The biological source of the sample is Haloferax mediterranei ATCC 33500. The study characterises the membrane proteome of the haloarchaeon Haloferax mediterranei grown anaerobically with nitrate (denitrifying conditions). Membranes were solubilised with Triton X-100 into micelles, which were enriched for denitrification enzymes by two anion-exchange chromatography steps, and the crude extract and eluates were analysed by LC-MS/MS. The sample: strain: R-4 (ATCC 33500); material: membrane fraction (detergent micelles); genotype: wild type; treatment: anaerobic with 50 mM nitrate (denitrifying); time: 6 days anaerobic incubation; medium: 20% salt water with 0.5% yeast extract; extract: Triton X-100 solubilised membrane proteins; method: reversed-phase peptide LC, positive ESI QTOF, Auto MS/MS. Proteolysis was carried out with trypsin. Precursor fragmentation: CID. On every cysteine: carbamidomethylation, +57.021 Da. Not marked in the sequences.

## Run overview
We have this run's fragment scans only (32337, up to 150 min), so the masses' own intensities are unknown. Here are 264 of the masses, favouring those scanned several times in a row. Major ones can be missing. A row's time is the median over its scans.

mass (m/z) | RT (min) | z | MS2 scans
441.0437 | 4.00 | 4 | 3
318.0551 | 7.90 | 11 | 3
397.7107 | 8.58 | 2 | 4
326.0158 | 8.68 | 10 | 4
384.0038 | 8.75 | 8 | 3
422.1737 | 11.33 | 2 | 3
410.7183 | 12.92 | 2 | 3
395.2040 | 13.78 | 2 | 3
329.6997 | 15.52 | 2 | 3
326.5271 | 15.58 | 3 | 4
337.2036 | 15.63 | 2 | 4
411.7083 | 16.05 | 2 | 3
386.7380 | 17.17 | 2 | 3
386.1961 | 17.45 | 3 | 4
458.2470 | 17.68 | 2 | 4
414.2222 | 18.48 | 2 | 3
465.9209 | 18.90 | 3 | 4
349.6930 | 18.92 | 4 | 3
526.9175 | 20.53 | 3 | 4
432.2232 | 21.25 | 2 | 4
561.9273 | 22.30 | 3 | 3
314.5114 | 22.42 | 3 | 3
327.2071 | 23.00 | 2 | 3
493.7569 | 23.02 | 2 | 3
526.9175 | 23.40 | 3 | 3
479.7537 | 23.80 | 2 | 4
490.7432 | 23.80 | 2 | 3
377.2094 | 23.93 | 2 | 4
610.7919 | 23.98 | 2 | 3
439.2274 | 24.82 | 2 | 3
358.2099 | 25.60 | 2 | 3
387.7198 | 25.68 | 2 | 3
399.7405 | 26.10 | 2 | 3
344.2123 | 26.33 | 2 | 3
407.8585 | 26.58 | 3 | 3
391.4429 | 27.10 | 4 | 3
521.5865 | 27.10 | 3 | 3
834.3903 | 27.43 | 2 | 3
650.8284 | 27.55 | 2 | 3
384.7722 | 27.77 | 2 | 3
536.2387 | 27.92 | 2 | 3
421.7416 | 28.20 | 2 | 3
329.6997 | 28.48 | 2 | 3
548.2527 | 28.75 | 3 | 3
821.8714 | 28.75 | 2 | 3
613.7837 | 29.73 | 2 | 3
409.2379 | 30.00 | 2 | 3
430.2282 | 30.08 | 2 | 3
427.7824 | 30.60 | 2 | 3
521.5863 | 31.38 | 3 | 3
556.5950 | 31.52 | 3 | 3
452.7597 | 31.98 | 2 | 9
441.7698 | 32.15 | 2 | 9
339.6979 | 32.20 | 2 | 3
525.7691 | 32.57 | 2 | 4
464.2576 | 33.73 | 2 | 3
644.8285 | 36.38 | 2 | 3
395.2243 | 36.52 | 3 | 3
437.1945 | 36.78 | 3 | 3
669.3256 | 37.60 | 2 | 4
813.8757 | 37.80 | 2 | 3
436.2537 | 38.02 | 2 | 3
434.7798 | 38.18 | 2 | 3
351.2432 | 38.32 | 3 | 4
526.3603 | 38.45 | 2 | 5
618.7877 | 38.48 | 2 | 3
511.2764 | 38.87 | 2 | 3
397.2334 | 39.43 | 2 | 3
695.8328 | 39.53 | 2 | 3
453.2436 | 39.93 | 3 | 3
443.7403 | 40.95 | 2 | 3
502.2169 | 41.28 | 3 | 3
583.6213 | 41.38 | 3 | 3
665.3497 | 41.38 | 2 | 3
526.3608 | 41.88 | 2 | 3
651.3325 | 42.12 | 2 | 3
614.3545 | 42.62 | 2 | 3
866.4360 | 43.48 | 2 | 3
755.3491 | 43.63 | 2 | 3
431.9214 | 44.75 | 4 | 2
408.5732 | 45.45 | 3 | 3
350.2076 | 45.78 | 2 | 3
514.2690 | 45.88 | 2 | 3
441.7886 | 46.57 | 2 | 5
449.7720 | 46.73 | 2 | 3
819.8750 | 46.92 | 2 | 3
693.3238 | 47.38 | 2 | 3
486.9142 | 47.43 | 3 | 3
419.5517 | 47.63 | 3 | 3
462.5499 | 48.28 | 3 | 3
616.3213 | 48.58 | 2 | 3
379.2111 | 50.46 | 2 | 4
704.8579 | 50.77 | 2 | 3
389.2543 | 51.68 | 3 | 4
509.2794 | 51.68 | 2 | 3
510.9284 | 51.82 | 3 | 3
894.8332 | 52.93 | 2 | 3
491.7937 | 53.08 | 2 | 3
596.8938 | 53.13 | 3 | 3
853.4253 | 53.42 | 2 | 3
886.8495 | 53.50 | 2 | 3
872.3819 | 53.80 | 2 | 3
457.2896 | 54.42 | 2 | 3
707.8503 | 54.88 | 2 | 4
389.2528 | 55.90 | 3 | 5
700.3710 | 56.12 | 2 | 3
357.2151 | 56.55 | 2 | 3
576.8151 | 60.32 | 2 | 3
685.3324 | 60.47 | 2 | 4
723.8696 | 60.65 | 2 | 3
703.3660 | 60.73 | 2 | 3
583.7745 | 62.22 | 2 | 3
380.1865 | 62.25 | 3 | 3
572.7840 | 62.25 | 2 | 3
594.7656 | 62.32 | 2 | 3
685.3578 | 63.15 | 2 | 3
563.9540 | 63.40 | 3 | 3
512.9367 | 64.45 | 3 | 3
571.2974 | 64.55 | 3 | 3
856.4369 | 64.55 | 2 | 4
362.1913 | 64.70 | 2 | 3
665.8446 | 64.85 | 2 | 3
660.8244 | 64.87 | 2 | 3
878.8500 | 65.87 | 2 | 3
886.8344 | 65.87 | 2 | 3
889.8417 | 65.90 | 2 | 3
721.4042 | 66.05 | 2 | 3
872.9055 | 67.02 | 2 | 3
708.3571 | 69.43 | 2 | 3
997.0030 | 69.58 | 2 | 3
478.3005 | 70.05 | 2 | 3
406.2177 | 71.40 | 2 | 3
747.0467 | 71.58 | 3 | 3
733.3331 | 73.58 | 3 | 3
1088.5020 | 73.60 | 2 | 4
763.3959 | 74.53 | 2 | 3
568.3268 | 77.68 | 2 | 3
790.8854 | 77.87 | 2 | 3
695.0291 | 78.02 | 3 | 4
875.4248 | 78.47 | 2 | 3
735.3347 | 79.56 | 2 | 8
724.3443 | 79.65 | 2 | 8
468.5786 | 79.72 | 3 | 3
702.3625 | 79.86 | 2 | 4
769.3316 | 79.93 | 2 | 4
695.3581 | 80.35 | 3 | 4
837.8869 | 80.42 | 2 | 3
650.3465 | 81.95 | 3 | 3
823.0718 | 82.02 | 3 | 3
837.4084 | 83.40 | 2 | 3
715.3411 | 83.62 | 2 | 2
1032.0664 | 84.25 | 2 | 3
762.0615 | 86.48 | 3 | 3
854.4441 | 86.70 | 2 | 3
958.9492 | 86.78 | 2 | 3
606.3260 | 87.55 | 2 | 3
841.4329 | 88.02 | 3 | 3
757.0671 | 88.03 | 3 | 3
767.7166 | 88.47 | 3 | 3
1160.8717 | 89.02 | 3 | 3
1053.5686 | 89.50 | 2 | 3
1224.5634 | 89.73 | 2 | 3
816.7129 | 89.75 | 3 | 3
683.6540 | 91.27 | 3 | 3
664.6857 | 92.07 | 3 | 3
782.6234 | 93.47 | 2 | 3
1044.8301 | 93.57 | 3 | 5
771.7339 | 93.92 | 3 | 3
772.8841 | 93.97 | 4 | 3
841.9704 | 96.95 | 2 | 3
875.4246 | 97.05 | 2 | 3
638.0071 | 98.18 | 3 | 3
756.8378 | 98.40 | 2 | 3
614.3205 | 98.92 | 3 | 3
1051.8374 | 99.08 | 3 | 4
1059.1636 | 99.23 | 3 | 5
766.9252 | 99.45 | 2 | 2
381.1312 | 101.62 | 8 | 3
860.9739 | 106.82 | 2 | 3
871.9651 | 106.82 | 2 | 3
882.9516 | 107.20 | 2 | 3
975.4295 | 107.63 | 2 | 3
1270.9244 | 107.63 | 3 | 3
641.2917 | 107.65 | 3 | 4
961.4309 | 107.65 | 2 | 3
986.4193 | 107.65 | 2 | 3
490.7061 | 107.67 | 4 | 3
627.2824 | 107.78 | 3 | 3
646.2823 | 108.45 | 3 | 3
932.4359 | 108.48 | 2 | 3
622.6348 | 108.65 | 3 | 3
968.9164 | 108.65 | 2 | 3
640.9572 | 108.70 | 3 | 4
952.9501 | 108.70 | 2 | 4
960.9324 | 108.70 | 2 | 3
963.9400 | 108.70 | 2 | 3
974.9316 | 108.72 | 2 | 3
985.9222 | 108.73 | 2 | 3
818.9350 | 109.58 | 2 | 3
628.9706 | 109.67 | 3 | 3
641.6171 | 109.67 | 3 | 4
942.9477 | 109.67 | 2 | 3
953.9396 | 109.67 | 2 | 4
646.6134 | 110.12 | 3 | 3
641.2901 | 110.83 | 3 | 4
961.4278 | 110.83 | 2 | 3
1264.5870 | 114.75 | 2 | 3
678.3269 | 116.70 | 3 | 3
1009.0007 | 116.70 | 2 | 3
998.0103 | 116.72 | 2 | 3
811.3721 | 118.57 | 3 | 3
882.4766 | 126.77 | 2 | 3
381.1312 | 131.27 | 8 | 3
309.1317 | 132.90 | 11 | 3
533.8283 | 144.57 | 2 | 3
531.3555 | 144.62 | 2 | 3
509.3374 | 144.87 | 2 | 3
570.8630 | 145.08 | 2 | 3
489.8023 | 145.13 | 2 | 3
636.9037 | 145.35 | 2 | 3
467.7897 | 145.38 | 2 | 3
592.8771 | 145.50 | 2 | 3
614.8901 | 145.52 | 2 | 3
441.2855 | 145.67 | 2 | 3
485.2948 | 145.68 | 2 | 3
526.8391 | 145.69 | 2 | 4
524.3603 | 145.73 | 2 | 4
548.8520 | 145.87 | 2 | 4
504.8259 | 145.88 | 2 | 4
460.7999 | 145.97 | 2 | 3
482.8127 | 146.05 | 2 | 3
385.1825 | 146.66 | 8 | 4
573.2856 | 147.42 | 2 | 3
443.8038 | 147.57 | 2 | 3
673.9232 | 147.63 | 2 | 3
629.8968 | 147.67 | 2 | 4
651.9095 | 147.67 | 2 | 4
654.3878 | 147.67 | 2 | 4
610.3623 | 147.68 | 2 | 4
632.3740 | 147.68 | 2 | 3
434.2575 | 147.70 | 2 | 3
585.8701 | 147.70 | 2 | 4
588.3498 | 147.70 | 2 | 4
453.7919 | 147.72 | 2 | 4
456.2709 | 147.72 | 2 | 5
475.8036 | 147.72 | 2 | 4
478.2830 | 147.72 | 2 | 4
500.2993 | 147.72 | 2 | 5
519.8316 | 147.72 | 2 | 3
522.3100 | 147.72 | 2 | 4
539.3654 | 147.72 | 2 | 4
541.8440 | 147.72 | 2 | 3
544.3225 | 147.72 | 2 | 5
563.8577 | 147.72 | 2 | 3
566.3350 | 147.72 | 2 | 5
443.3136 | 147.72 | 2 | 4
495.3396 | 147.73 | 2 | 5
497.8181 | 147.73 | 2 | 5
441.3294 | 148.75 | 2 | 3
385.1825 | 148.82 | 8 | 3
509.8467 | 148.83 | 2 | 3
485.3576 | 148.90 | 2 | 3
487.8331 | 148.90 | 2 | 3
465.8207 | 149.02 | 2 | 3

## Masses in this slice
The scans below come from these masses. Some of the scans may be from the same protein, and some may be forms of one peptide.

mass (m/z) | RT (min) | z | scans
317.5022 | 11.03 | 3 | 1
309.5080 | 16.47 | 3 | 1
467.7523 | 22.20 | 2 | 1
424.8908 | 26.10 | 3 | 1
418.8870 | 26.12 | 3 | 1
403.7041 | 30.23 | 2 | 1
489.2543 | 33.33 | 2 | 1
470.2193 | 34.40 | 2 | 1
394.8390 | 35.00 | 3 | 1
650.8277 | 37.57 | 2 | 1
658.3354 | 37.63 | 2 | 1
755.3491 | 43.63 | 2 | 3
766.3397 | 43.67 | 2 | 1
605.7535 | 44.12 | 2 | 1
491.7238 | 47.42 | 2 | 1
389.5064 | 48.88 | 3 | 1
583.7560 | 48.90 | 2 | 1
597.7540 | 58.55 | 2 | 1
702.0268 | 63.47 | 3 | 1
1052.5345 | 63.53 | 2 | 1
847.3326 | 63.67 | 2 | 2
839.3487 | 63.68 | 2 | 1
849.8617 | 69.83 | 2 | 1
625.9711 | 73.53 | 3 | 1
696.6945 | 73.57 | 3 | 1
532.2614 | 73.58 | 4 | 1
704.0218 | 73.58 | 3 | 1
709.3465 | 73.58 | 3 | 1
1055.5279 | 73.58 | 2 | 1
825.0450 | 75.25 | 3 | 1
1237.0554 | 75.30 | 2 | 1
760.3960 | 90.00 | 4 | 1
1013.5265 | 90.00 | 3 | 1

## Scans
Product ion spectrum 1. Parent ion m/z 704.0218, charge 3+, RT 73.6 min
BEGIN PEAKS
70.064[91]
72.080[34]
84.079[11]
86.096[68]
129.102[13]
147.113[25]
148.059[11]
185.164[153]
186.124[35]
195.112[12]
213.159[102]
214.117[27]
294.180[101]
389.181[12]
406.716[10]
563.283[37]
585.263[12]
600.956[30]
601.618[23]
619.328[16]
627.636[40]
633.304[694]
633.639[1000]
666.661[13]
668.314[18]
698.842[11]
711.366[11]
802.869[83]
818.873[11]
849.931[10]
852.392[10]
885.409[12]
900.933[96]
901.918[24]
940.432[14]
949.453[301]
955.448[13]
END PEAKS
Proposed peptides:
- LVPPGSTTVATMSSPVPGDFK, carrying a sodium ion in place of a proton (+21.982 Da) at an undetermined site (confidence 0.40)
Protein: Copper-containing nitrite reductase (aniA, I3R6L2), if the peptide is right
Peak labels:
m/z 70.064: P immonium
m/z 72.080: V immonium
m/z 84.079: K-NH3 immonium
m/z 86.096: L/I immonium
m/z 129.102: y1-H2O
m/z 147.113: y1
m/z 185.164: a2
m/z 213.159: b2
m/z 294.180: y2
m/z 585.263: y5
m/z 600.956: y18(3+)
m/z 633.304: y19(3+)
m/z 633.639: y19(3+) 13C
m/z 852.392: y17(2+)
m/z 900.933: y18(2+)
m/z 949.453: y19(2+)
m/z 955.448: y9

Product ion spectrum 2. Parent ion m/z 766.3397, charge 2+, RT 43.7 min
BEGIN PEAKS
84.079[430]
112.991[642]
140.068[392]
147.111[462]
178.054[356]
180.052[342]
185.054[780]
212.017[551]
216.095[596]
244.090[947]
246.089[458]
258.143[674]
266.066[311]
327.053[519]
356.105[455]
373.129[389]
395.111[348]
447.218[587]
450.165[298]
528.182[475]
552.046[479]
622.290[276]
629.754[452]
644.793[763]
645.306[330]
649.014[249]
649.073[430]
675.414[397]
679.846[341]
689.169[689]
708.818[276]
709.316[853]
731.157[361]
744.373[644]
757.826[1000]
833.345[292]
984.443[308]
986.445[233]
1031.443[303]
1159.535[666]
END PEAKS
Proposed peptides:
- NEEPTYVVMNGEK plus a sodium ion in place of a proton (+21.982 Da), site not determined (confidence 0.35)
Protein: Copper-containing nitrite reductase (aniA, I3R6L2), if the peptide is right
Peak labels:
m/z 84.079: K-NH3 immonium
m/z 147.111: y1
m/z 216.095: a2
m/z 244.090: b2
m/z 258.143: y2-H2O
m/z 395.111: b3
m/z 447.218: y4
m/z 644.793: y11(2+)
m/z 709.316: y12(2+)
m/z 757.826: parent-NH3(2+)

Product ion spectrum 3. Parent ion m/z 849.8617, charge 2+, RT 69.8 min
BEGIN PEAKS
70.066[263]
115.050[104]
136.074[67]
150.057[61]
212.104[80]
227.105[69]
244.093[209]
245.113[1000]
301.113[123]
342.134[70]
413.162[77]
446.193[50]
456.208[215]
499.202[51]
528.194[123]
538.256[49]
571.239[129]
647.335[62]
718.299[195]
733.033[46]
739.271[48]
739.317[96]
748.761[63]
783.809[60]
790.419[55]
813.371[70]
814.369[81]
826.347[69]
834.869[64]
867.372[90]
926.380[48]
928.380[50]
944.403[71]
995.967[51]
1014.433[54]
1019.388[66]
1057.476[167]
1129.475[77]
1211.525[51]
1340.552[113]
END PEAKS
Proposed peptides:
- [+43.0058]-AEGPEDPEIFDPNPE (confidence 0.90)
Protein: Copper-containing nitrite reductase (aniA, I3R6L2)
Peak labels:
m/z 70.066: P immonium
m/z 115.050: b1
m/z 212.104: int PN
m/z 227.105: y2-H2O
m/z 244.093: b2
m/z 245.113: y2
m/z 301.113: b3
m/z 342.134: y3-NH3
m/z 456.208: y4
m/z 571.239: y5
m/z 718.299: y6
m/z 813.371: y7-H2O
m/z 814.369: y7-NH3
m/z 1057.476: y9
m/z 1340.552: b12

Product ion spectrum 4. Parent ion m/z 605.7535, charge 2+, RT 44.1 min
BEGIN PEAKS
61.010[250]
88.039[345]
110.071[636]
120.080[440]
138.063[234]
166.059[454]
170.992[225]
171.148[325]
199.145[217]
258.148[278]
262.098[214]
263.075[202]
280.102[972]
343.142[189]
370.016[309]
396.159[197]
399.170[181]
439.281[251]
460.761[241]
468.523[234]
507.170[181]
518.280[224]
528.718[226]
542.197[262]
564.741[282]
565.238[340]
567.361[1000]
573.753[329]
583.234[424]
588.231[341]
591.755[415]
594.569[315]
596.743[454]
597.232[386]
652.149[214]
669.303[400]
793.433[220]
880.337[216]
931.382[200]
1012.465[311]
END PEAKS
Proposed peptides: no confident match

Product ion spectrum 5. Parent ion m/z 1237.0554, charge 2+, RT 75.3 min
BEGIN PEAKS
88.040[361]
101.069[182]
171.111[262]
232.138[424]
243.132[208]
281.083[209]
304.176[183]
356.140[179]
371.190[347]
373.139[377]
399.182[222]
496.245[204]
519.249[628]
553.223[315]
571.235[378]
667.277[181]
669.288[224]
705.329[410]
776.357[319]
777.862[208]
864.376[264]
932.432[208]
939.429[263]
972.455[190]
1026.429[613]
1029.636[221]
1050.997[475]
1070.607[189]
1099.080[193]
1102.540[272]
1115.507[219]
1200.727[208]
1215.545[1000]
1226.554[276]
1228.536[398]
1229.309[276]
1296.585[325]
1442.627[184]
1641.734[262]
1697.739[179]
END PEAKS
Proposed peptides:
- NEEPTYVVMNGEK[+43.0058]YAWTDAGR (confidence 0.60)
Protein: Copper-containing nitrite reductase (aniA, I3R6L2), if the peptide is right
Peak labels:
m/z 88.040: D immonium
m/z 232.138: y2
m/z 373.139: b3
m/z 519.249: y5
m/z 553.223: b5-H2O
m/z 571.235: b5
m/z 705.329: y6
m/z 776.357: y7
m/z 932.432: b8
m/z 939.429: y8
m/z 1050.997: y18(2+)
m/z 1115.507: y19(2+)
m/z 1228.536: parent-NH3(2+)
m/z 1296.585: y11
m/z 1697.739: b14

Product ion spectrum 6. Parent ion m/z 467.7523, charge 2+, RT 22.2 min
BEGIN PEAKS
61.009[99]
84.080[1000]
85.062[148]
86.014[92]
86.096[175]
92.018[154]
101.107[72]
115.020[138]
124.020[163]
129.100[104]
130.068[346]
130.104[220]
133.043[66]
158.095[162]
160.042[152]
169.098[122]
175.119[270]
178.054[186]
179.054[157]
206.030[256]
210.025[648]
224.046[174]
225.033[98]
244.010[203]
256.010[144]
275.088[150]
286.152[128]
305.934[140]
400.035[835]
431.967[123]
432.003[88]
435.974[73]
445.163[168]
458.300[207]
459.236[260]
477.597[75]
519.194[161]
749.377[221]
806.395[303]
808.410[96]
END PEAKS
Proposed peptides:
- KGCMAVIR (confidence 0.98)
Protein: Copper-containing nitrite reductase (aniA, I3R6L2)
Peak labels:
m/z 84.080: K-NH3 immonium
m/z 86.096: L/I immonium
m/z 101.107: a1
m/z 133.043: C(cam) immonium
m/z 158.095: y1-NH3
m/z 169.098: b2-NH3
m/z 175.119: y1
m/z 458.300: y4
m/z 459.236: parent-NH3(2+)
m/z 749.377: y6
m/z 806.395: y7

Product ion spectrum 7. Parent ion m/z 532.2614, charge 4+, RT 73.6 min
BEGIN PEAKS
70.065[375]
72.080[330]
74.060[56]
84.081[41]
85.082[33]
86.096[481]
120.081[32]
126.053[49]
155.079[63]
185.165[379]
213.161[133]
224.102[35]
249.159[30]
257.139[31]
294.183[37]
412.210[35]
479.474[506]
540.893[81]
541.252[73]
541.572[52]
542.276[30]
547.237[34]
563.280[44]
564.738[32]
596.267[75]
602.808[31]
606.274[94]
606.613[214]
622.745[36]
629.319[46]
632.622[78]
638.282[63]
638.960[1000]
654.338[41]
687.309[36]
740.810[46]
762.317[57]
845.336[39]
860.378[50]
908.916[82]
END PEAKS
Proposed peptides: none found

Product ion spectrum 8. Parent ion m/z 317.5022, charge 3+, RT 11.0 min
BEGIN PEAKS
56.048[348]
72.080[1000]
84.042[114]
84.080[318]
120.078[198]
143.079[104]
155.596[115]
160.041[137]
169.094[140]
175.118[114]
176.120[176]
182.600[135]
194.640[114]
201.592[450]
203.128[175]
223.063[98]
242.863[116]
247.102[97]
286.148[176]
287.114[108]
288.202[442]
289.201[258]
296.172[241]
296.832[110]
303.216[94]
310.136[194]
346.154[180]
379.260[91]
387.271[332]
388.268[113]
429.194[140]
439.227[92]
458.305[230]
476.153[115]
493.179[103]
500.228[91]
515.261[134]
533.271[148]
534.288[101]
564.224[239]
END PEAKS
Proposed peptides:
- KGCM[+15.9949]AVIR (confidence 0.98)
Protein: Copper-containing nitrite reductase (aniA, I3R6L2)
Peak labels:
m/z 72.080: V immonium
m/z 84.080: K-NH3 immonium
m/z 169.094: b2-NH3
m/z 175.118: y1
m/z 247.102: b4(2+)
m/z 288.202: y2
m/z 346.154: b3
m/z 387.271: y3
m/z 458.305: y4
m/z 500.228: b5-CH4SO
m/z 564.224: b5

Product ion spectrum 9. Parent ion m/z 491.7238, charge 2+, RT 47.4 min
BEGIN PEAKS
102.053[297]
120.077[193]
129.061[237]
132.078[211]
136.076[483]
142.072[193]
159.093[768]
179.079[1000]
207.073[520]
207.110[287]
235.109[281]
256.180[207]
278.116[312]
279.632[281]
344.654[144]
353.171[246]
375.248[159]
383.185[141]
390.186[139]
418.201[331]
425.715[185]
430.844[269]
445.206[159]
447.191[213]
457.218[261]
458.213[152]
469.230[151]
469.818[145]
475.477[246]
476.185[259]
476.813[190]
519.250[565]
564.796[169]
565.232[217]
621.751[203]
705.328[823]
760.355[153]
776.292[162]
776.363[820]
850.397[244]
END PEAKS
Proposed peptides:
- [+43.0058]-YAWTDAGR (confidence 0.85)
Protein: Copper-containing nitrite reductase (aniA, I3R6L2)
Peak labels:
m/z 136.076: Y immonium
m/z 159.093: W immonium
m/z 179.079: a1
m/z 207.073: b1
m/z 278.116: b2
m/z 344.654: y6-NH3(2+)
m/z 353.171: y6(2+)
m/z 418.201: y4
m/z 519.250: y5
m/z 565.232: b4
m/z 705.328: y6
m/z 776.363: y7

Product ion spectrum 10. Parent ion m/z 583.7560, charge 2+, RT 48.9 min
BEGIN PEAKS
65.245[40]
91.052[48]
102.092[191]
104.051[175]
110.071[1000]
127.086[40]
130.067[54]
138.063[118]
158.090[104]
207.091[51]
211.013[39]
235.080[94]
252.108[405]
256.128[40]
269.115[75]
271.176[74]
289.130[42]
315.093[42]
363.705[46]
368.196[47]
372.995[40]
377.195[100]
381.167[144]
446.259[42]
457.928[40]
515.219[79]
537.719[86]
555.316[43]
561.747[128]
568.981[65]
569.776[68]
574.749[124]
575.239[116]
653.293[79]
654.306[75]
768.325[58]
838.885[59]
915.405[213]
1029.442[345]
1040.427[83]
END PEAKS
Proposed peptides:
- HNFDFEAMR (confidence 0.99)
Protein: Copper-containing nitrite reductase (aniA, I3R6L2)
Peak labels:
m/z 104.051: M immonium
m/z 110.071: H immonium
m/z 158.090: y1-NH3
m/z 235.080: b2-NH3
m/z 252.108: b2
m/z 289.130: y2-NH3
m/z 377.195: y3
m/z 381.167: b3-H2O
m/z 515.219: y8(2+)
m/z 574.749: parent-H2O(2+)
m/z 575.239: parent-NH3(2+)
m/z 768.325: y6
m/z 915.405: y7
m/z 1029.442: y8

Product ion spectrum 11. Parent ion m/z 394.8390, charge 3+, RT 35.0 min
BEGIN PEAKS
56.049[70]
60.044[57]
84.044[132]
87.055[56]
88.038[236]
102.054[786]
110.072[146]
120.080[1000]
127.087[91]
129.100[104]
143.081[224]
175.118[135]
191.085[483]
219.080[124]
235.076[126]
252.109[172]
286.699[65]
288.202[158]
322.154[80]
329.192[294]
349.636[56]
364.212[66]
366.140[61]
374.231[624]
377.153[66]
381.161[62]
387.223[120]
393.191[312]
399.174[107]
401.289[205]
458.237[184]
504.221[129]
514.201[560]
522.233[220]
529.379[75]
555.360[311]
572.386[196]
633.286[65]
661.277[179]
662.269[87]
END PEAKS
Proposed peptides:
- HNFDFEAM[+15.9949]R (confidence 0.99)
Protein: Copper-containing nitrite reductase (aniA, I3R6L2)
Peak labels:
m/z 84.044: E-H2O immonium
m/z 87.055: N immonium
m/z 88.038: D immonium
m/z 102.054: E immonium
m/z 110.072: H immonium
m/z 120.080: F immonium
m/z 175.118: y1
m/z 191.085: b3-H2O(2+)
m/z 219.080: int AM[+15.9949]
m/z 252.109: b2
m/z 322.154: y2
m/z 329.192: y3-CH4SO
m/z 393.191: y3
m/z 399.174: b3
m/z 458.237: y4-CH4SO
m/z 504.221: y4-H2O
m/z 514.201: b4
m/z 522.233: y4
m/z 661.277: b5

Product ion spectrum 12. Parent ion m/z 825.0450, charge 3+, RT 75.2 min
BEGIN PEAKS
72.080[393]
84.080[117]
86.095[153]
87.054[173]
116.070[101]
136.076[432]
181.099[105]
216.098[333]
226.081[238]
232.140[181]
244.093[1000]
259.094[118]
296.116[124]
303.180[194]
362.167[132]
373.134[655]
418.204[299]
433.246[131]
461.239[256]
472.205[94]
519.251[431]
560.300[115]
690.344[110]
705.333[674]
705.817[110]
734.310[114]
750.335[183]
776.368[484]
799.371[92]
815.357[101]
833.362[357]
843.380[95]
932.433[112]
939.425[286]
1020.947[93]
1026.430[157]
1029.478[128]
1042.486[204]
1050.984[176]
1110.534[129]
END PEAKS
Relative to scan 9, this peptide measures about 1490.68 Da heavier. Shared peaks include that scan's y4, y5, y6 and y7.
Proposed peptides:
- NEEPTYVVMNGEK[+43.0058]YAWTDAGR (confidence 0.90)
Protein: Copper-containing nitrite reductase (aniA, I3R6L2)
Peak labels:
m/z 72.080: V immonium
m/z 87.054: a1
m/z 136.076: Y immonium
m/z 216.098: a2
m/z 226.081: b2-H2O
m/z 232.140: y2
m/z 244.093: b2
m/z 259.094: int EE
m/z 303.180: y3
m/z 373.134: b3
m/z 418.204: y4
m/z 461.239: int PTYV
m/z 519.251: y5
m/z 705.333: y6
m/z 705.817: y12(2+)
m/z 734.310: b6
m/z 776.368: y7
m/z 815.357: b7-H2O
m/z 833.362: b7
m/z 932.433: b8
m/z 939.425: y8
m/z 1042.486: y18-NH3(2+)
m/z 1050.984: y18(2+)
m/z 1110.534: y9

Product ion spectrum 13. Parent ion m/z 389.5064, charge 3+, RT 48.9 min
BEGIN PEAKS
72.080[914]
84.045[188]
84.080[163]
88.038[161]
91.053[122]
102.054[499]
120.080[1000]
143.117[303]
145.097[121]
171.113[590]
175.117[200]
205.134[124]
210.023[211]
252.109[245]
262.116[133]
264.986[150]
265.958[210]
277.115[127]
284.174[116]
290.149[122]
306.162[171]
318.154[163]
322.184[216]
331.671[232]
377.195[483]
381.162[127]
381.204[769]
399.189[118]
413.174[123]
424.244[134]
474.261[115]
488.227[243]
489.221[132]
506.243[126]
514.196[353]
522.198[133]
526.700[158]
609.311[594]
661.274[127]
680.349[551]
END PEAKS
Compared with scan 11, the neutral mass is about 16.00 Da lighter. Shared peaks include that scan's b2, b4, b5 and y1. Moved by the same mass: that scan's y2 to 306.162, y3 to 377.195, y4 to 506.243.
Proposed peptides:
- HNFDFEAMR (confidence 0.99)
Protein: Copper-containing nitrite reductase (aniA, I3R6L2)
Peak labels:
m/z 84.045: E-H2O immonium
m/z 102.054: E immonium
m/z 120.080: F immonium
m/z 175.117: y1
m/z 252.109: b2
m/z 306.162: y2
m/z 318.154: y5-H2O(2+)
m/z 377.195: y3
m/z 381.162: b3-H2O
m/z 488.227: y4-H2O
m/z 489.221: y4-NH3
m/z 506.243: y4
m/z 514.196: b4
m/z 661.274: b5

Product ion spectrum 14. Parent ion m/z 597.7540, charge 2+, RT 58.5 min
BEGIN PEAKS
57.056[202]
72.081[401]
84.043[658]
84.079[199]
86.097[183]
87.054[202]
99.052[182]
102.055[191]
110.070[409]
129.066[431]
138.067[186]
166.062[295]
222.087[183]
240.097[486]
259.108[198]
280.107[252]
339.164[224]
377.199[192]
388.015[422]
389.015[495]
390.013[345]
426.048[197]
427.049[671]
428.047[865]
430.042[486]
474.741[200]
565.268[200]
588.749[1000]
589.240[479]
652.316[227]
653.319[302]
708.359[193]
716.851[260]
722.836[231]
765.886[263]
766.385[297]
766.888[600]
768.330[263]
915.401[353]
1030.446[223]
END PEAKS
Compared with scan 10, the neutral mass is about 28.00 Da heavier. The peaks in common include that scan's y3, y6 and y7. Shifted by that mass: scan 10's b2 to 280.107.
Proposed peptides:
- [+27.9949]-HNFDFEAMR (confidence 0.75)
Protein: Copper-containing nitrite reductase (aniA, I3R6L2), if the peptide is right
Peak labels:
m/z 102.055: E immonium
m/z 110.070: H immonium
m/z 138.067: a1
m/z 166.062: b1
m/z 280.107: b2
m/z 377.199: y3
m/z 588.749: parent-H2O(2+)
m/z 589.240: parent-NH3(2+)
m/z 653.319: y5
m/z 768.330: y6
m/z 915.401: y7

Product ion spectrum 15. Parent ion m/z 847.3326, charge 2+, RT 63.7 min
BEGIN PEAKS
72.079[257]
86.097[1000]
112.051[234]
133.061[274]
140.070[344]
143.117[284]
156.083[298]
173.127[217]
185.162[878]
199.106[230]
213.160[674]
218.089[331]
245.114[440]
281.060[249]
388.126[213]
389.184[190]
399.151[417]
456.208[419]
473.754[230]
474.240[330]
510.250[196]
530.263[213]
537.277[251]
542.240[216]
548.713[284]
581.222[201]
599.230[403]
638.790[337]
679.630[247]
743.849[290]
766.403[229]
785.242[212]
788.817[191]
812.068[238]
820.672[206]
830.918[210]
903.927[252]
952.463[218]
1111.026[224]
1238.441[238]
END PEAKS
Proposed peptides:
- AEGPEDPEIFDPNPE + a calcium ion in place of two protons (+37.947 Da) (site open) (confidence 0.40)
Protein: Copper-containing nitrite reductase (aniA, I3R6L2), if the peptide is right
Peak labels:
m/z 86.097: L/I immonium
m/z 245.114: y2
m/z 399.151: int GPED
m/z 456.208: y4
m/z 581.222: b6-H2O
m/z 599.230: b6
m/z 1238.441: b11

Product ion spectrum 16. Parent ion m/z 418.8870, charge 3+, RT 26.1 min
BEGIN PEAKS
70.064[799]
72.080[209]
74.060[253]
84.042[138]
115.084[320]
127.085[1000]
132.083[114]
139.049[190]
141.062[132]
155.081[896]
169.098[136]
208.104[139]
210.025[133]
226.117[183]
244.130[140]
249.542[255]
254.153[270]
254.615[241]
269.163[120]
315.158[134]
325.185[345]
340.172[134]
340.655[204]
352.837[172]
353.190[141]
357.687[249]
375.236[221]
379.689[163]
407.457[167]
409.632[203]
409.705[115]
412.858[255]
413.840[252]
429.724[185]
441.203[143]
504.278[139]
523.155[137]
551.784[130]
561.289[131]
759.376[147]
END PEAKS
Proposed peptides:
- GPAAT[-18.0106]VNTGETVR (confidence 0.45)
- GPAATVNT[-18.0106]GETVR (confidence 0.40)
The doubt is over which residue is modified.
Protein: Copper-containing nitrite reductase (aniA, I3R6L2)
Peak labels (first sequence):
m/z 70.064: P immonium
m/z 72.080: V immonium
m/z 74.060: T immonium
m/z 127.085: a2
m/z 155.081: b2
m/z 169.098: int PA
m/z 226.117: b3
m/z 244.130: y4-NH3(2+)
m/z 325.185: int AAT[-18.0106]V
m/z 375.236: y3
m/z 379.689: y7-H2O(2+)
m/z 429.724: y8-NH3(2+)
m/z 504.278: y4
m/z 561.289: y5
m/z 759.376: y7-NH3

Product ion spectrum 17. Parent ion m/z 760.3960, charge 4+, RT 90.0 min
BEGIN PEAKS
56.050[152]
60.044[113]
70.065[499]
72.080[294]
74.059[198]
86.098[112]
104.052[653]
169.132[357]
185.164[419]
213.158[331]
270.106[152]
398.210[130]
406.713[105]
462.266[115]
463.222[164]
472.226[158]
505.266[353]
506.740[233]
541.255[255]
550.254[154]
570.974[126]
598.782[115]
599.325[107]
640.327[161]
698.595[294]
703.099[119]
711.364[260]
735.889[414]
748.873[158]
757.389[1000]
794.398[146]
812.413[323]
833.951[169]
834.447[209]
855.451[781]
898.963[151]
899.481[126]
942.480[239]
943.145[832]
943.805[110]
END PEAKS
Proposed peptides: unknown

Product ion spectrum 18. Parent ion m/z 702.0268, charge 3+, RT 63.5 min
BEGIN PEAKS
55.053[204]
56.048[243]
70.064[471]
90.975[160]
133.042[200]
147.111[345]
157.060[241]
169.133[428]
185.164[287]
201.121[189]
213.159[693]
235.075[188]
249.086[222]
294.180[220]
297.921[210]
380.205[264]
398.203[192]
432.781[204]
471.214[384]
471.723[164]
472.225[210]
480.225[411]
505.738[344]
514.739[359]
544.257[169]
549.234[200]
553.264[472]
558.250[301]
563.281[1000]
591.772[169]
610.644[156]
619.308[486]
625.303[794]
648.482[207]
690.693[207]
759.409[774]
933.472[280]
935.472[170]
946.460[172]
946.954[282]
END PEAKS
Proposed peptides:
- LVPPGSTTVATM[+15.9949]SSPVPGDFK (confidence 0.90)
Protein: Copper-containing nitrite reductase (aniA, I3R6L2)
Peak labels:
m/z 70.064: P immonium
m/z 147.111: y1
m/z 185.164: a2
m/z 213.159: b2
m/z 294.180: y2
m/z 380.205: y7(2+)
m/z 563.281: y5
m/z 759.409: y7
m/z 933.472: y9
m/z 946.460: y19(2+)
m/z 946.954: y19(2+) 13C

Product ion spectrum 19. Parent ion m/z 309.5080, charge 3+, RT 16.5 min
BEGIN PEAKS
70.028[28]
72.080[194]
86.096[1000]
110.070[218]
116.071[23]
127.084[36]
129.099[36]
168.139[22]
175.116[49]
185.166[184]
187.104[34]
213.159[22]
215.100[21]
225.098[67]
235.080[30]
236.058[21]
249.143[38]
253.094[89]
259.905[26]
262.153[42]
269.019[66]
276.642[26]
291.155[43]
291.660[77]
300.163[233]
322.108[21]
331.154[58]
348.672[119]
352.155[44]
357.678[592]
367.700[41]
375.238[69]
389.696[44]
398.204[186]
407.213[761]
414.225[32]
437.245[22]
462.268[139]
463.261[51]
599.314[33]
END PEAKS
Proposed peptides:
- LVDHSLSR (confidence 0.99)
Protein: Copper-containing nitrite reductase (aniA, I3R6L2)
Peak labels:
m/z 72.080: V immonium
m/z 86.096: L/I immonium
m/z 110.070: H immonium
m/z 175.116: y1
m/z 185.166: a2
m/z 213.159: b2
m/z 215.100: int VD
m/z 225.098: int HS
m/z 253.094: int DH
m/z 262.153: y2
m/z 276.642: b5(2+)
m/z 300.163: y5(2+)
m/z 348.672: y6-H2O(2+)
m/z 357.678: y6(2+)
m/z 367.700: b7-H2O(2+)
m/z 375.238: y3
m/z 398.204: y7-H2O(2+)
m/z 407.213: y7(2+)
m/z 462.268: y4

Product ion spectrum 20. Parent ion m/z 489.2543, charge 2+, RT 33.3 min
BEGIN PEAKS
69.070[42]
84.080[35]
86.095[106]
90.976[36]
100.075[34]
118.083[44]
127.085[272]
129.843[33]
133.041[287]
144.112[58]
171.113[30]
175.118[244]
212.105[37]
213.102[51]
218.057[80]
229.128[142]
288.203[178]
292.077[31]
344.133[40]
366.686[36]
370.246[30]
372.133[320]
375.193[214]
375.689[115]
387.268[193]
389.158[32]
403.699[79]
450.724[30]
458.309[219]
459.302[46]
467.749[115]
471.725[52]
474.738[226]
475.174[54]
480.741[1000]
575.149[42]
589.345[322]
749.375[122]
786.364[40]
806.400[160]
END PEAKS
Compared with scan 6, this peptide measures about 43.00 Da heavier. Recurring here: scan 6's y1, y4, y6 and y7.
Proposed peptides:
- K[+43.0058]GCMAVIR (confidence 0.55)
- [+43.0058]-KGCMAVIR (confidence 0.30)
The doubt is over which residue is modified.
Protein: Copper-containing nitrite reductase (aniA, I3R6L2)
Peak labels (first sequence):
m/z 86.095: L/I immonium
m/z 133.041: C(cam) immonium
m/z 144.112: a1
m/z 171.113: int AV
m/z 175.118: y1
m/z 212.105: b2-NH3
m/z 218.057: int GC
m/z 229.128: b2
m/z 288.203: y2
m/z 292.077: int CM
m/z 370.246: y3-NH3
m/z 372.133: b3-NH3
m/z 375.193: y6(2+)
m/z 387.268: y3
m/z 389.158: b3
m/z 403.699: y7(2+)
m/z 458.309: y4
m/z 480.741: parent-NH3(2+)
m/z 589.345: y5
m/z 749.375: y6
m/z 786.364: b7-NH3
m/z 806.400: y7

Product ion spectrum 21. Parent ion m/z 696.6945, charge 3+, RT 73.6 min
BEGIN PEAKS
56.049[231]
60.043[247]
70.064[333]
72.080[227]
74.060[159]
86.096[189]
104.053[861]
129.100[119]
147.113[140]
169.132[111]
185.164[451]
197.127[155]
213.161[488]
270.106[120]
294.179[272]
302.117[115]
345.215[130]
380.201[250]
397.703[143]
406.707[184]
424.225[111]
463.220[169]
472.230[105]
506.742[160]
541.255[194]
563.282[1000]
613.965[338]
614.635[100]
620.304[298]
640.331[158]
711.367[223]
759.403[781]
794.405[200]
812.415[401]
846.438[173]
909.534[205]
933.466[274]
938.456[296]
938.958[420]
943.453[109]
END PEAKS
Against scan 18, this peptide measures about 16.00 Da lighter. Recurring here: that scan's b2, y1, y2, y5, y7, y7(2+) and y9. Moved by the same mass, divided by the ion's charge: that scan's y19(2+) to 938.456.
Proposed peptides:
- LVPPGSTTVATMSSPVPGDFK (confidence 0.90)
Protein: Copper-containing nitrite reductase (aniA, I3R6L2)
Peak labels:
m/z 60.043: S immonium
m/z 70.064: P immonium
m/z 72.080: V immonium
m/z 74.060: y1(2+)
m/z 86.096: L/I immonium
m/z 104.053: M immonium
m/z 147.113: y1
m/z 169.132: int VP-CO
m/z 185.164: a2
m/z 197.127: int VP
m/z 213.161: b2
m/z 270.106: int PGD
m/z 294.179: y2
m/z 380.201: y7(2+)
m/z 563.282: y5
m/z 759.403: y7
m/z 846.438: y8
m/z 933.466: y9
m/z 938.456: y19(2+)
m/z 938.958: y19(2+) 13C

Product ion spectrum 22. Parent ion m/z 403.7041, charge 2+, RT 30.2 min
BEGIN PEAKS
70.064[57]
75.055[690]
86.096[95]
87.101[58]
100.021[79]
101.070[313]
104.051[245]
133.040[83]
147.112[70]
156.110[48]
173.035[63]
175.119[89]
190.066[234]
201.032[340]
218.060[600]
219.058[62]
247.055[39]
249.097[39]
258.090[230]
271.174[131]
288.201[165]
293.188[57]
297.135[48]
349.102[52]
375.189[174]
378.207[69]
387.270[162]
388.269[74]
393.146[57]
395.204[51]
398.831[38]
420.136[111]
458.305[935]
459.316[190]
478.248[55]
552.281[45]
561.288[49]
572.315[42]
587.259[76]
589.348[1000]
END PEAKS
Relative to scan 8, the neutral mass is about 144.09 Da lighter. Shared peaks include scan 8's y1, y2, y3 and y4. Moved by the same mass: that scan's b5 to 420.136 (b4 here).
Proposed peptides:
- GCMAVIR (confidence 0.99)
Protein: Copper-containing nitrite reductase (aniA, I3R6L2)
Peak labels:
m/z 86.096: L/I immonium
m/z 104.051: M immonium
m/z 175.119: y1
m/z 190.066: a2
m/z 218.060: b2
m/z 271.174: y2-NH3
m/z 288.201: y2
m/z 349.102: b3
m/z 375.189: y6(2+)
m/z 387.270: y3
m/z 420.136: b4
m/z 458.305: y4
m/z 572.315: y5-NH3
m/z 589.348: y5

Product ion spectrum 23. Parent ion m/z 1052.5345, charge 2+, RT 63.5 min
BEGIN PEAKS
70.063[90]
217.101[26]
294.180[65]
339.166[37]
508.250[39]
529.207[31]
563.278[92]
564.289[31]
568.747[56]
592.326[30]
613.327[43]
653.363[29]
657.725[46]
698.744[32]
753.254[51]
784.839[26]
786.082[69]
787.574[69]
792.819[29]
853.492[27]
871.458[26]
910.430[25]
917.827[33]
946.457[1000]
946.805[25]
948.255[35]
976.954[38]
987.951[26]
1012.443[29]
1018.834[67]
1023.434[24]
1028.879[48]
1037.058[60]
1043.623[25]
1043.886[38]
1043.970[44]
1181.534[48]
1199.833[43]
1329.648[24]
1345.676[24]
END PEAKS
The same neutral mass as scan 18, at another charge and at about the same time. The peaks in common include that scan's y2, y5 and y19(2+).
Proposed peptides:
- LVPPGSTTVATM[+15.9949]SSPVPGDFK (confidence 0.90)
Protein: Copper-containing nitrite reductase (aniA, I3R6L2)
Peak labels:
m/z 70.063: P immonium
m/z 294.180: y2
m/z 339.166: int PPGS
m/z 563.278: y5
m/z 946.457: y19(2+)
m/z 1181.534: y11
m/z 1345.676: b14

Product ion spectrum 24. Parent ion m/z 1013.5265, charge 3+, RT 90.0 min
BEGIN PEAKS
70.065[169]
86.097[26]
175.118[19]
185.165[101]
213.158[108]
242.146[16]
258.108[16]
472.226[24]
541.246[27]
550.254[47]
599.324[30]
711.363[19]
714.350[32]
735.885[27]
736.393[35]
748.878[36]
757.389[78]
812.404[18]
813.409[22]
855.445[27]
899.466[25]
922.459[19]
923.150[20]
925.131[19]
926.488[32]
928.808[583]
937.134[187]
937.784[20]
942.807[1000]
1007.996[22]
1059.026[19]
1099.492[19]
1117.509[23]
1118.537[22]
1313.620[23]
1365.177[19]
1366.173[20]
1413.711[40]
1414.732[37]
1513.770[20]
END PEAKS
Proposed peptides:
- LVPPGSTTVATMSSPVPGDFK[+43.0058]LVDHSLSR (confidence 0.30)
Protein: Copper-containing nitrite reductase (aniA, I3R6L2), if the peptide is right
Peak labels:
m/z 70.065: P immonium
m/z 86.097: L/I immonium
m/z 175.118: y1
m/z 185.165: a2
m/z 213.158: b2
m/z 599.324: y5
m/z 714.350: y6
m/z 748.878: y13-NH3(2+)
m/z 757.389: y13(2+)
m/z 813.409: y7
m/z 855.445: y15(2+)
m/z 942.807: y27(3+)
m/z 1007.996: y18(2+)
m/z 1365.177: y26(2+)
m/z 1413.711: y27(2+)
m/z 1513.770: y13

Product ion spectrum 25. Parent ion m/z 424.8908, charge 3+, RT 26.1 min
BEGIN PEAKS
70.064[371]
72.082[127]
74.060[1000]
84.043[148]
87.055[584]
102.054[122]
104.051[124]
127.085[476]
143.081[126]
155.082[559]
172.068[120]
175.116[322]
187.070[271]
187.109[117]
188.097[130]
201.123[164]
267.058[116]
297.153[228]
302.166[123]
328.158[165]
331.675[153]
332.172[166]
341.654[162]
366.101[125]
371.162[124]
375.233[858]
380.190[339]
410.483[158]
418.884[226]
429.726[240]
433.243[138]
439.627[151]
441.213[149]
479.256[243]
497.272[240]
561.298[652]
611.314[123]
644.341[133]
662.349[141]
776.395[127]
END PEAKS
Proposed peptides:
- GPAATVNTGETVR (confidence 0.99)
Protein: Copper-containing nitrite reductase (aniA, I3R6L2)
Peak labels:
m/z 70.064: P immonium
m/z 72.082: V immonium
m/z 74.060: T immonium
m/z 87.055: N immonium
m/z 102.054: E immonium
m/z 127.085: a2
m/z 143.081: int AA
m/z 155.082: b2
m/z 175.116: y1
m/z 187.070: int GE
m/z 201.123: int TV
m/z 297.153: b4
m/z 331.675: y6(2+)
m/z 375.233: y3
m/z 380.190: b5-H2O
m/z 418.884: parent-H2O(3+)
m/z 429.726: y8-NH3(2+)
m/z 479.256: b6-H2O
m/z 497.272: b6
m/z 561.298: y5
m/z 611.314: b7
m/z 644.341: y6-H2O
m/z 662.349: y6
m/z 776.395: y7

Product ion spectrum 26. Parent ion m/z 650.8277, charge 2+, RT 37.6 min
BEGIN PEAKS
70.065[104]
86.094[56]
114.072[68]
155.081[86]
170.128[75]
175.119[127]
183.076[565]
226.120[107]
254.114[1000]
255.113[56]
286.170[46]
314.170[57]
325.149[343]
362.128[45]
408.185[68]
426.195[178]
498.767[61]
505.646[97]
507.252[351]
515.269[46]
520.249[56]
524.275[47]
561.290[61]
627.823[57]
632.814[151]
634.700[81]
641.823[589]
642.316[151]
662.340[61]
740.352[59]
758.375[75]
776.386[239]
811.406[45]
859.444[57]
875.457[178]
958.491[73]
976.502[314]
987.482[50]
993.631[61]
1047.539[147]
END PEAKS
Relative to scan 25, the neutral mass is about 27.99 Da heavier. Recurring here: that scan's y1, y5, y6 and y7. Shifted by that mass: scan 25's b2 to 183.076, b4 to 325.149.
Proposed peptides:
- [+27.9949]-GPAATVNTGETVR (confidence 0.90)
Protein: Copper-containing nitrite reductase (aniA, I3R6L2)
Peak labels:
m/z 70.065: P immonium
m/z 155.081: a2
m/z 175.119: y1
m/z 183.076: b2
m/z 226.120: a3
m/z 254.114: b3
m/z 325.149: b4
m/z 408.185: b5-H2O
m/z 426.195: b5
m/z 507.252: b6-H2O
m/z 515.269: y10-H2O(2+)
m/z 524.275: y10(2+)
m/z 561.290: y5
m/z 641.823: parent-H2O(2+)
m/z 642.316: parent-NH3(2+)
m/z 662.340: y6
m/z 740.352: b8
m/z 758.375: y7-H2O
m/z 776.386: y7
m/z 875.457: y8
m/z 958.491: y9-H2O
m/z 976.502: y9
m/z 1047.539: y10

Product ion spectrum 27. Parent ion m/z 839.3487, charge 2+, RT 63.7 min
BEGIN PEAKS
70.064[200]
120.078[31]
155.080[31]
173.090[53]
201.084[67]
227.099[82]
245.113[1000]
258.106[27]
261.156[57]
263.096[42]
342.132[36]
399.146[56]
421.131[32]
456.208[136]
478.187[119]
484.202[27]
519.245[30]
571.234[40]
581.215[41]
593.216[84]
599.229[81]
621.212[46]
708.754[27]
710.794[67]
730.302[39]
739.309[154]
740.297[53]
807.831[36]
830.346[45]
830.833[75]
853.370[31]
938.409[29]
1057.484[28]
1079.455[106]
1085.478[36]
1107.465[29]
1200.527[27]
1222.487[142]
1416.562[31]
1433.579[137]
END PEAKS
Proposed peptides:
- AEGPEDPEIFDPNPE + a sodium ion in place of a proton (+21.982 Da) (site open) (confidence 0.90)
Protein: Copper-containing nitrite reductase (aniA, I3R6L2)
Peak labels:
m/z 70.064: P immonium
m/z 120.078: F immonium
m/z 155.080: int GP
m/z 173.090: a2
m/z 201.084: b2
m/z 227.099: y2-H2O
m/z 245.113: y2
m/z 258.106: b3
m/z 342.132: y3-NH3
m/z 456.208: y4
m/z 484.202: b5
m/z 571.234: a6
m/z 581.215: b6-H2O
m/z 593.216: y5
m/z 599.229: b6
m/z 830.346: parent-H2O(2+)
m/z 830.833: parent-NH3(2+)
m/z 853.370: y7
m/z 938.409: b9
m/z 1057.484: a10
m/z 1079.455: y9
m/z 1085.478: b10
m/z 1222.487: b11
m/z 1416.562: b13-NH3
m/z 1433.579: b13

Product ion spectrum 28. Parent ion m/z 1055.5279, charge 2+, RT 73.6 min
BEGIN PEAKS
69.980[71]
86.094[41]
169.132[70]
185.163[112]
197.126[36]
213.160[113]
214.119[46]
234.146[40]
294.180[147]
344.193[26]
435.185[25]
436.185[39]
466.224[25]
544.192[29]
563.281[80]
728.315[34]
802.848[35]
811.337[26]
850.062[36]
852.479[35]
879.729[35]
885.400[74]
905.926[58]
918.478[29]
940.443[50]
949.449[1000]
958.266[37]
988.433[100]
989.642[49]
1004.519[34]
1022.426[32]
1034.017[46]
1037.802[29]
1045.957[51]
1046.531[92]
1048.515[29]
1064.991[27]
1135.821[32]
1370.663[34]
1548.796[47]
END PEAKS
Proposed peptides: not identified

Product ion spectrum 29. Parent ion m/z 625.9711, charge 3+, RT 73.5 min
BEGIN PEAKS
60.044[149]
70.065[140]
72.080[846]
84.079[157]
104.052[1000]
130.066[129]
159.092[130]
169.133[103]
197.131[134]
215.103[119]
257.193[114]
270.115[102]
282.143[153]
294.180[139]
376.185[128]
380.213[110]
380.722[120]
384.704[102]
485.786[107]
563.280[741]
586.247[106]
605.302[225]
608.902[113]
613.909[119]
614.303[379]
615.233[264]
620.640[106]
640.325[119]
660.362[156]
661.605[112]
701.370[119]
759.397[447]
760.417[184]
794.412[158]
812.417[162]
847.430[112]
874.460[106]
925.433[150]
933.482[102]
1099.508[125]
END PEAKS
Compared with scan 21, this peptide measures about 212.17 Da lighter. Shared peaks include scan 21's y2, y5, y7 and y9.
Proposed peptides:
- PPGSTTVATMSSPVPGDFK (confidence 0.55)
Protein: Copper-containing nitrite reductase (aniA, I3R6L2), if the peptide is right
Peak labels:
m/z 60.044: S immonium
m/z 70.065: P immonium
m/z 72.080: V immonium
m/z 84.079: K-NH3 immonium
m/z 104.052: M immonium
m/z 282.143: y5(2+)
m/z 294.180: y2
m/z 380.213: y7(2+)
m/z 563.280: y5
m/z 640.325: b7
m/z 759.397: y7
m/z 794.412: b9-H2O
m/z 812.417: b9
m/z 925.433: b10-H2O
m/z 933.482: y9
m/z 1099.508: b12-H2O

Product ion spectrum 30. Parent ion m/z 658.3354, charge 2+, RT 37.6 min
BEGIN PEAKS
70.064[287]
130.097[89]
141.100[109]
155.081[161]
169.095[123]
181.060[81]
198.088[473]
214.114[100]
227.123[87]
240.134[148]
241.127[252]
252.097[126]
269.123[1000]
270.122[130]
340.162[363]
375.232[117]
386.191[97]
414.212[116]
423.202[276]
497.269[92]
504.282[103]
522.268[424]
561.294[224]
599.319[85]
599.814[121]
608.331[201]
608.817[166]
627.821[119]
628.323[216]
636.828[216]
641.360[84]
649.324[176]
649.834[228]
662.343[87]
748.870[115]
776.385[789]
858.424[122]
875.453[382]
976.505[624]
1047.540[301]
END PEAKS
Compared with scan 25, the neutral mass is about 43.01 Da heavier. Shared peaks include that scan's y3, y5, y6 and y7. Shifted by that mass: that scan's b2 to 198.088, b4 to 340.162.
Proposed peptides:
- [+43.0058]-GPAATVNTGETVR (confidence 0.85)
Protein: Copper-containing nitrite reductase (aniA, I3R6L2)
Peak labels:
m/z 70.064: P immonium
m/z 141.100: int PA-CO
m/z 169.095: int PA
m/z 198.088: b2
m/z 240.134: int PAA
m/z 241.127: a3
m/z 269.123: b3
m/z 340.162: b4
m/z 375.232: y3
m/z 423.202: b5-H2O
m/z 504.282: y4
m/z 522.268: b6-H2O
m/z 561.294: y5
m/z 599.319: y12-H2O(2+)
m/z 599.814: y12-NH3(2+)
m/z 608.331: y12(2+)
m/z 649.324: parent-H2O(2+)
m/z 662.343: y6
m/z 776.385: y7
m/z 858.424: y8-NH3
m/z 875.453: y8
m/z 976.505: y9
m/z 1047.540: y10

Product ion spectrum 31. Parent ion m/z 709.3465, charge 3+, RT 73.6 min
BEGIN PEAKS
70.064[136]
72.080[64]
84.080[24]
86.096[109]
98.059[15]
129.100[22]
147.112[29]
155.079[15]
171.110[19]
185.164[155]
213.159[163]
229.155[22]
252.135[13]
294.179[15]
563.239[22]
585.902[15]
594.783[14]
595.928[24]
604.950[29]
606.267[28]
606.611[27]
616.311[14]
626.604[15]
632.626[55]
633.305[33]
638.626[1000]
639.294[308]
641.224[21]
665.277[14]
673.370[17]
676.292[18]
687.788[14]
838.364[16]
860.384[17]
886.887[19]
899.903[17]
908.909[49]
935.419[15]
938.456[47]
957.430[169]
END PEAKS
Proposed peptides:
- LVPPGSTTVATMSSPVPGDFK with a potassium ion in place of a proton (+37.956 Da) (unlocalised) (confidence 0.40)
Protein: Copper-containing nitrite reductase (aniA, I3R6L2), if the peptide is right
Peak labels:
m/z 70.064: P immonium
m/z 72.080: V immonium
m/z 84.080: K-NH3 immonium
m/z 86.096: L/I immonium
m/z 147.112: y1
m/z 185.164: a2
m/z 213.159: b2
m/z 252.135: int PPG
m/z 294.179: y2
m/z 638.626: y19(3+)
m/z 860.384: y17(2+)
m/z 899.903: y18-H2O(2+)
m/z 908.909: y18(2+)
m/z 957.430: y19(2+)

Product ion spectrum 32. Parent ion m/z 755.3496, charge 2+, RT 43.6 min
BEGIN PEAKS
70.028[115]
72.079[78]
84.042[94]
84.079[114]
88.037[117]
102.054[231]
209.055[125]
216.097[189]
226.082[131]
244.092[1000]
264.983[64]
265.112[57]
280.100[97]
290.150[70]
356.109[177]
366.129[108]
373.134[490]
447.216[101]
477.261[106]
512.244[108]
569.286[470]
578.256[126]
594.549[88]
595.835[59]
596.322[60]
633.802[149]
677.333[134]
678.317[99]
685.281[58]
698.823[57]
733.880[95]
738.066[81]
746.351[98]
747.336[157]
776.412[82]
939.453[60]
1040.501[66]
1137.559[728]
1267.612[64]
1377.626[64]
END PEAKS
Proposed peptides:
- NEEPTYVVMNGEK (confidence 0.99)
Protein: Copper-containing nitrite reductase (aniA, I3R6L2)
Peak labels:
m/z 72.079: V immonium
m/z 84.079: K-NH3 immonium
m/z 102.054: E immonium
m/z 216.097: a2
m/z 226.082: b2-H2O
m/z 244.092: b2
m/z 356.109: b3-NH3
m/z 373.134: b3
m/z 447.216: y4
m/z 512.244: y9-NH3(2+)
m/z 569.286: y10(2+)
m/z 578.256: y5
m/z 633.802: y11(2+)
m/z 677.333: y6
m/z 746.351: parent-H2O(2+)
m/z 939.453: y8
m/z 1040.501: y9
m/z 1137.559: y10
m/z 1377.626: y12-H2O

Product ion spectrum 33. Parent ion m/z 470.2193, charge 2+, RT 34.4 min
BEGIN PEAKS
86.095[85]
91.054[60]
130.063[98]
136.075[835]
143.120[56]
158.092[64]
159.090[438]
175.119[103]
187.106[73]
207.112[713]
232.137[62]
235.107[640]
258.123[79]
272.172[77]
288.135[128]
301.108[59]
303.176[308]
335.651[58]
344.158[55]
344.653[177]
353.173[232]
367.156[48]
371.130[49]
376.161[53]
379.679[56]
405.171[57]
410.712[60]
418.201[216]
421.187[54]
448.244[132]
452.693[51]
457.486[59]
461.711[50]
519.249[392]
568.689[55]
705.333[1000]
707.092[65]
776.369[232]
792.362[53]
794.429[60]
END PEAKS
Compared with scan 9, the neutral mass is about 43.01 Da lighter. Shared peaks include that scan's y4, y5, y6, y6(2+) and y7. Moved by the same mass: that scan's b2 to 235.107.
Proposed peptides:
- YAWTDAGR (confidence 0.99)
Protein: Copper-containing nitrite reductase (aniA, I3R6L2)
Peak labels:
m/z 136.075: Y immonium
m/z 158.092: y1-NH3
m/z 159.090: W immonium
m/z 175.119: y1
m/z 207.112: a2
m/z 232.137: y2
m/z 235.107: b2
m/z 258.123: int AW
m/z 288.135: int WT
m/z 303.176: y3
m/z 344.158: y6-H2O(2+)
m/z 344.653: y6-NH3(2+)
m/z 353.173: y6(2+)
m/z 379.679: y7-H2O(2+)
m/z 418.201: y4
m/z 421.187: b3
m/z 461.711: parent-NH3(2+)
m/z 519.249: y5
m/z 705.333: y6
m/z 776.369: y7

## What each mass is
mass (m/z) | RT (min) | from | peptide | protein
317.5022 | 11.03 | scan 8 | KGCM[+15.9949]AVIR | aniA
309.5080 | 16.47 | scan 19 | LVDHSLSR | aniA
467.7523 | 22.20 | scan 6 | KGCMAVIR | aniA
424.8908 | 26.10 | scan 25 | GPAATVNTGETVR | aniA
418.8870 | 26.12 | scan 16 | GPAAT[-18.0106]VNTGETVR (site uncertain) | aniA
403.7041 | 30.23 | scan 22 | GCMAVIR | aniA
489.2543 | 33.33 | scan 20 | K[+43.0058]GCMAVIR (site uncertain) | aniA
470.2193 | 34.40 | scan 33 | YAWTDAGR | aniA
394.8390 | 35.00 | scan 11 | HNFDFEAM[+15.9949]R | aniA
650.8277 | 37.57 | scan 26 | [+27.9949]-GPAATVNTGETVR | aniA
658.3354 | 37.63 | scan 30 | [+43.0058]-GPAATVNTGETVR | aniA
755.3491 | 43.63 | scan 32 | NEEPTYVVMNGEK | aniA
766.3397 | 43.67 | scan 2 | NEEPTYVVMNGEK with a sodium ion in place of a proton (+21.982 Da) (unlocalised) (only a guess) | aniA, if the peptide is right
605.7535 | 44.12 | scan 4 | unassigned | -
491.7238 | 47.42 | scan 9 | [+43.0058]-YAWTDAGR | aniA
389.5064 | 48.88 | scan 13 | HNFDFEAMR | aniA
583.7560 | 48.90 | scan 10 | HNFDFEAMR | aniA
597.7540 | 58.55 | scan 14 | [+27.9949]-HNFDFEAMR (uncertain) | aniA, if the peptide is right
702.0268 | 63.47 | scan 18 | LVPPGSTTVATM[+15.9949]SSPVPGDFK | aniA
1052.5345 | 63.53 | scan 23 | LVPPGSTTVATM[+15.9949]SSPVPGDFK | aniA
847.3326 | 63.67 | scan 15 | AEGPEDPEIFDPNPE plus a calcium ion in place of two protons (+37.947 Da), site not determined (only a guess) | aniA, if the peptide is right
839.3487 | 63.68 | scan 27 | AEGPEDPEIFDPNPE, carrying a sodium ion in place of a proton (+21.982 Da) at an undetermined site | aniA
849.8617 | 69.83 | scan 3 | [+43.0058]-AEGPEDPEIFDPNPE | aniA
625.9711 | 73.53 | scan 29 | PPGSTTVATMSSPVPGDFK (uncertain) | aniA, if the peptide is right
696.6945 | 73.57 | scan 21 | LVPPGSTTVATMSSPVPGDFK | aniA
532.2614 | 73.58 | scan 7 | unassigned | -
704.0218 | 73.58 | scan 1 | LVPPGSTTVATMSSPVPGDFK, carrying a sodium ion in place of a proton (+21.982 Da) at an undetermined site (only a guess) | aniA, if the peptide is right
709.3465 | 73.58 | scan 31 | LVPPGSTTVATMSSPVPGDFK with a potassium ion in place of a proton (+37.956 Da) (unlocalised) (only a guess) | aniA, if the peptide is right
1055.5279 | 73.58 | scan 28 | unassigned | -
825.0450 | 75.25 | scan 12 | NEEPTYVVMNGEK[+43.0058]YAWTDAGR | aniA
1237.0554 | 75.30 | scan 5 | NEEPTYVVMNGEK[+43.0058]YAWTDAGR (uncertain) | aniA, if the peptide is right
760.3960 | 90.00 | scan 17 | unassigned | -
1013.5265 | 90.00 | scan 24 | LVPPGSTTVATMSSPVPGDFK[+43.0058]LVDHSLSR (only a guess) | aniA, if the peptide is right

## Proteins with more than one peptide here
- Scans 3, 6, 8, 9, 10, 11, 12, 13, 16, 18, 19, 20, 21, 22, 23, 25, 26, 27, 30, 32 and 33: 10 peptides of Copper-containing nitrite reductase (aniA, I3R6L2). These scans cover residues 221-263, 305-333 and 337-359 of its 359 residues. Scans 1, 2, 5, 14, 15, 24, 29 and 31 may belong here too.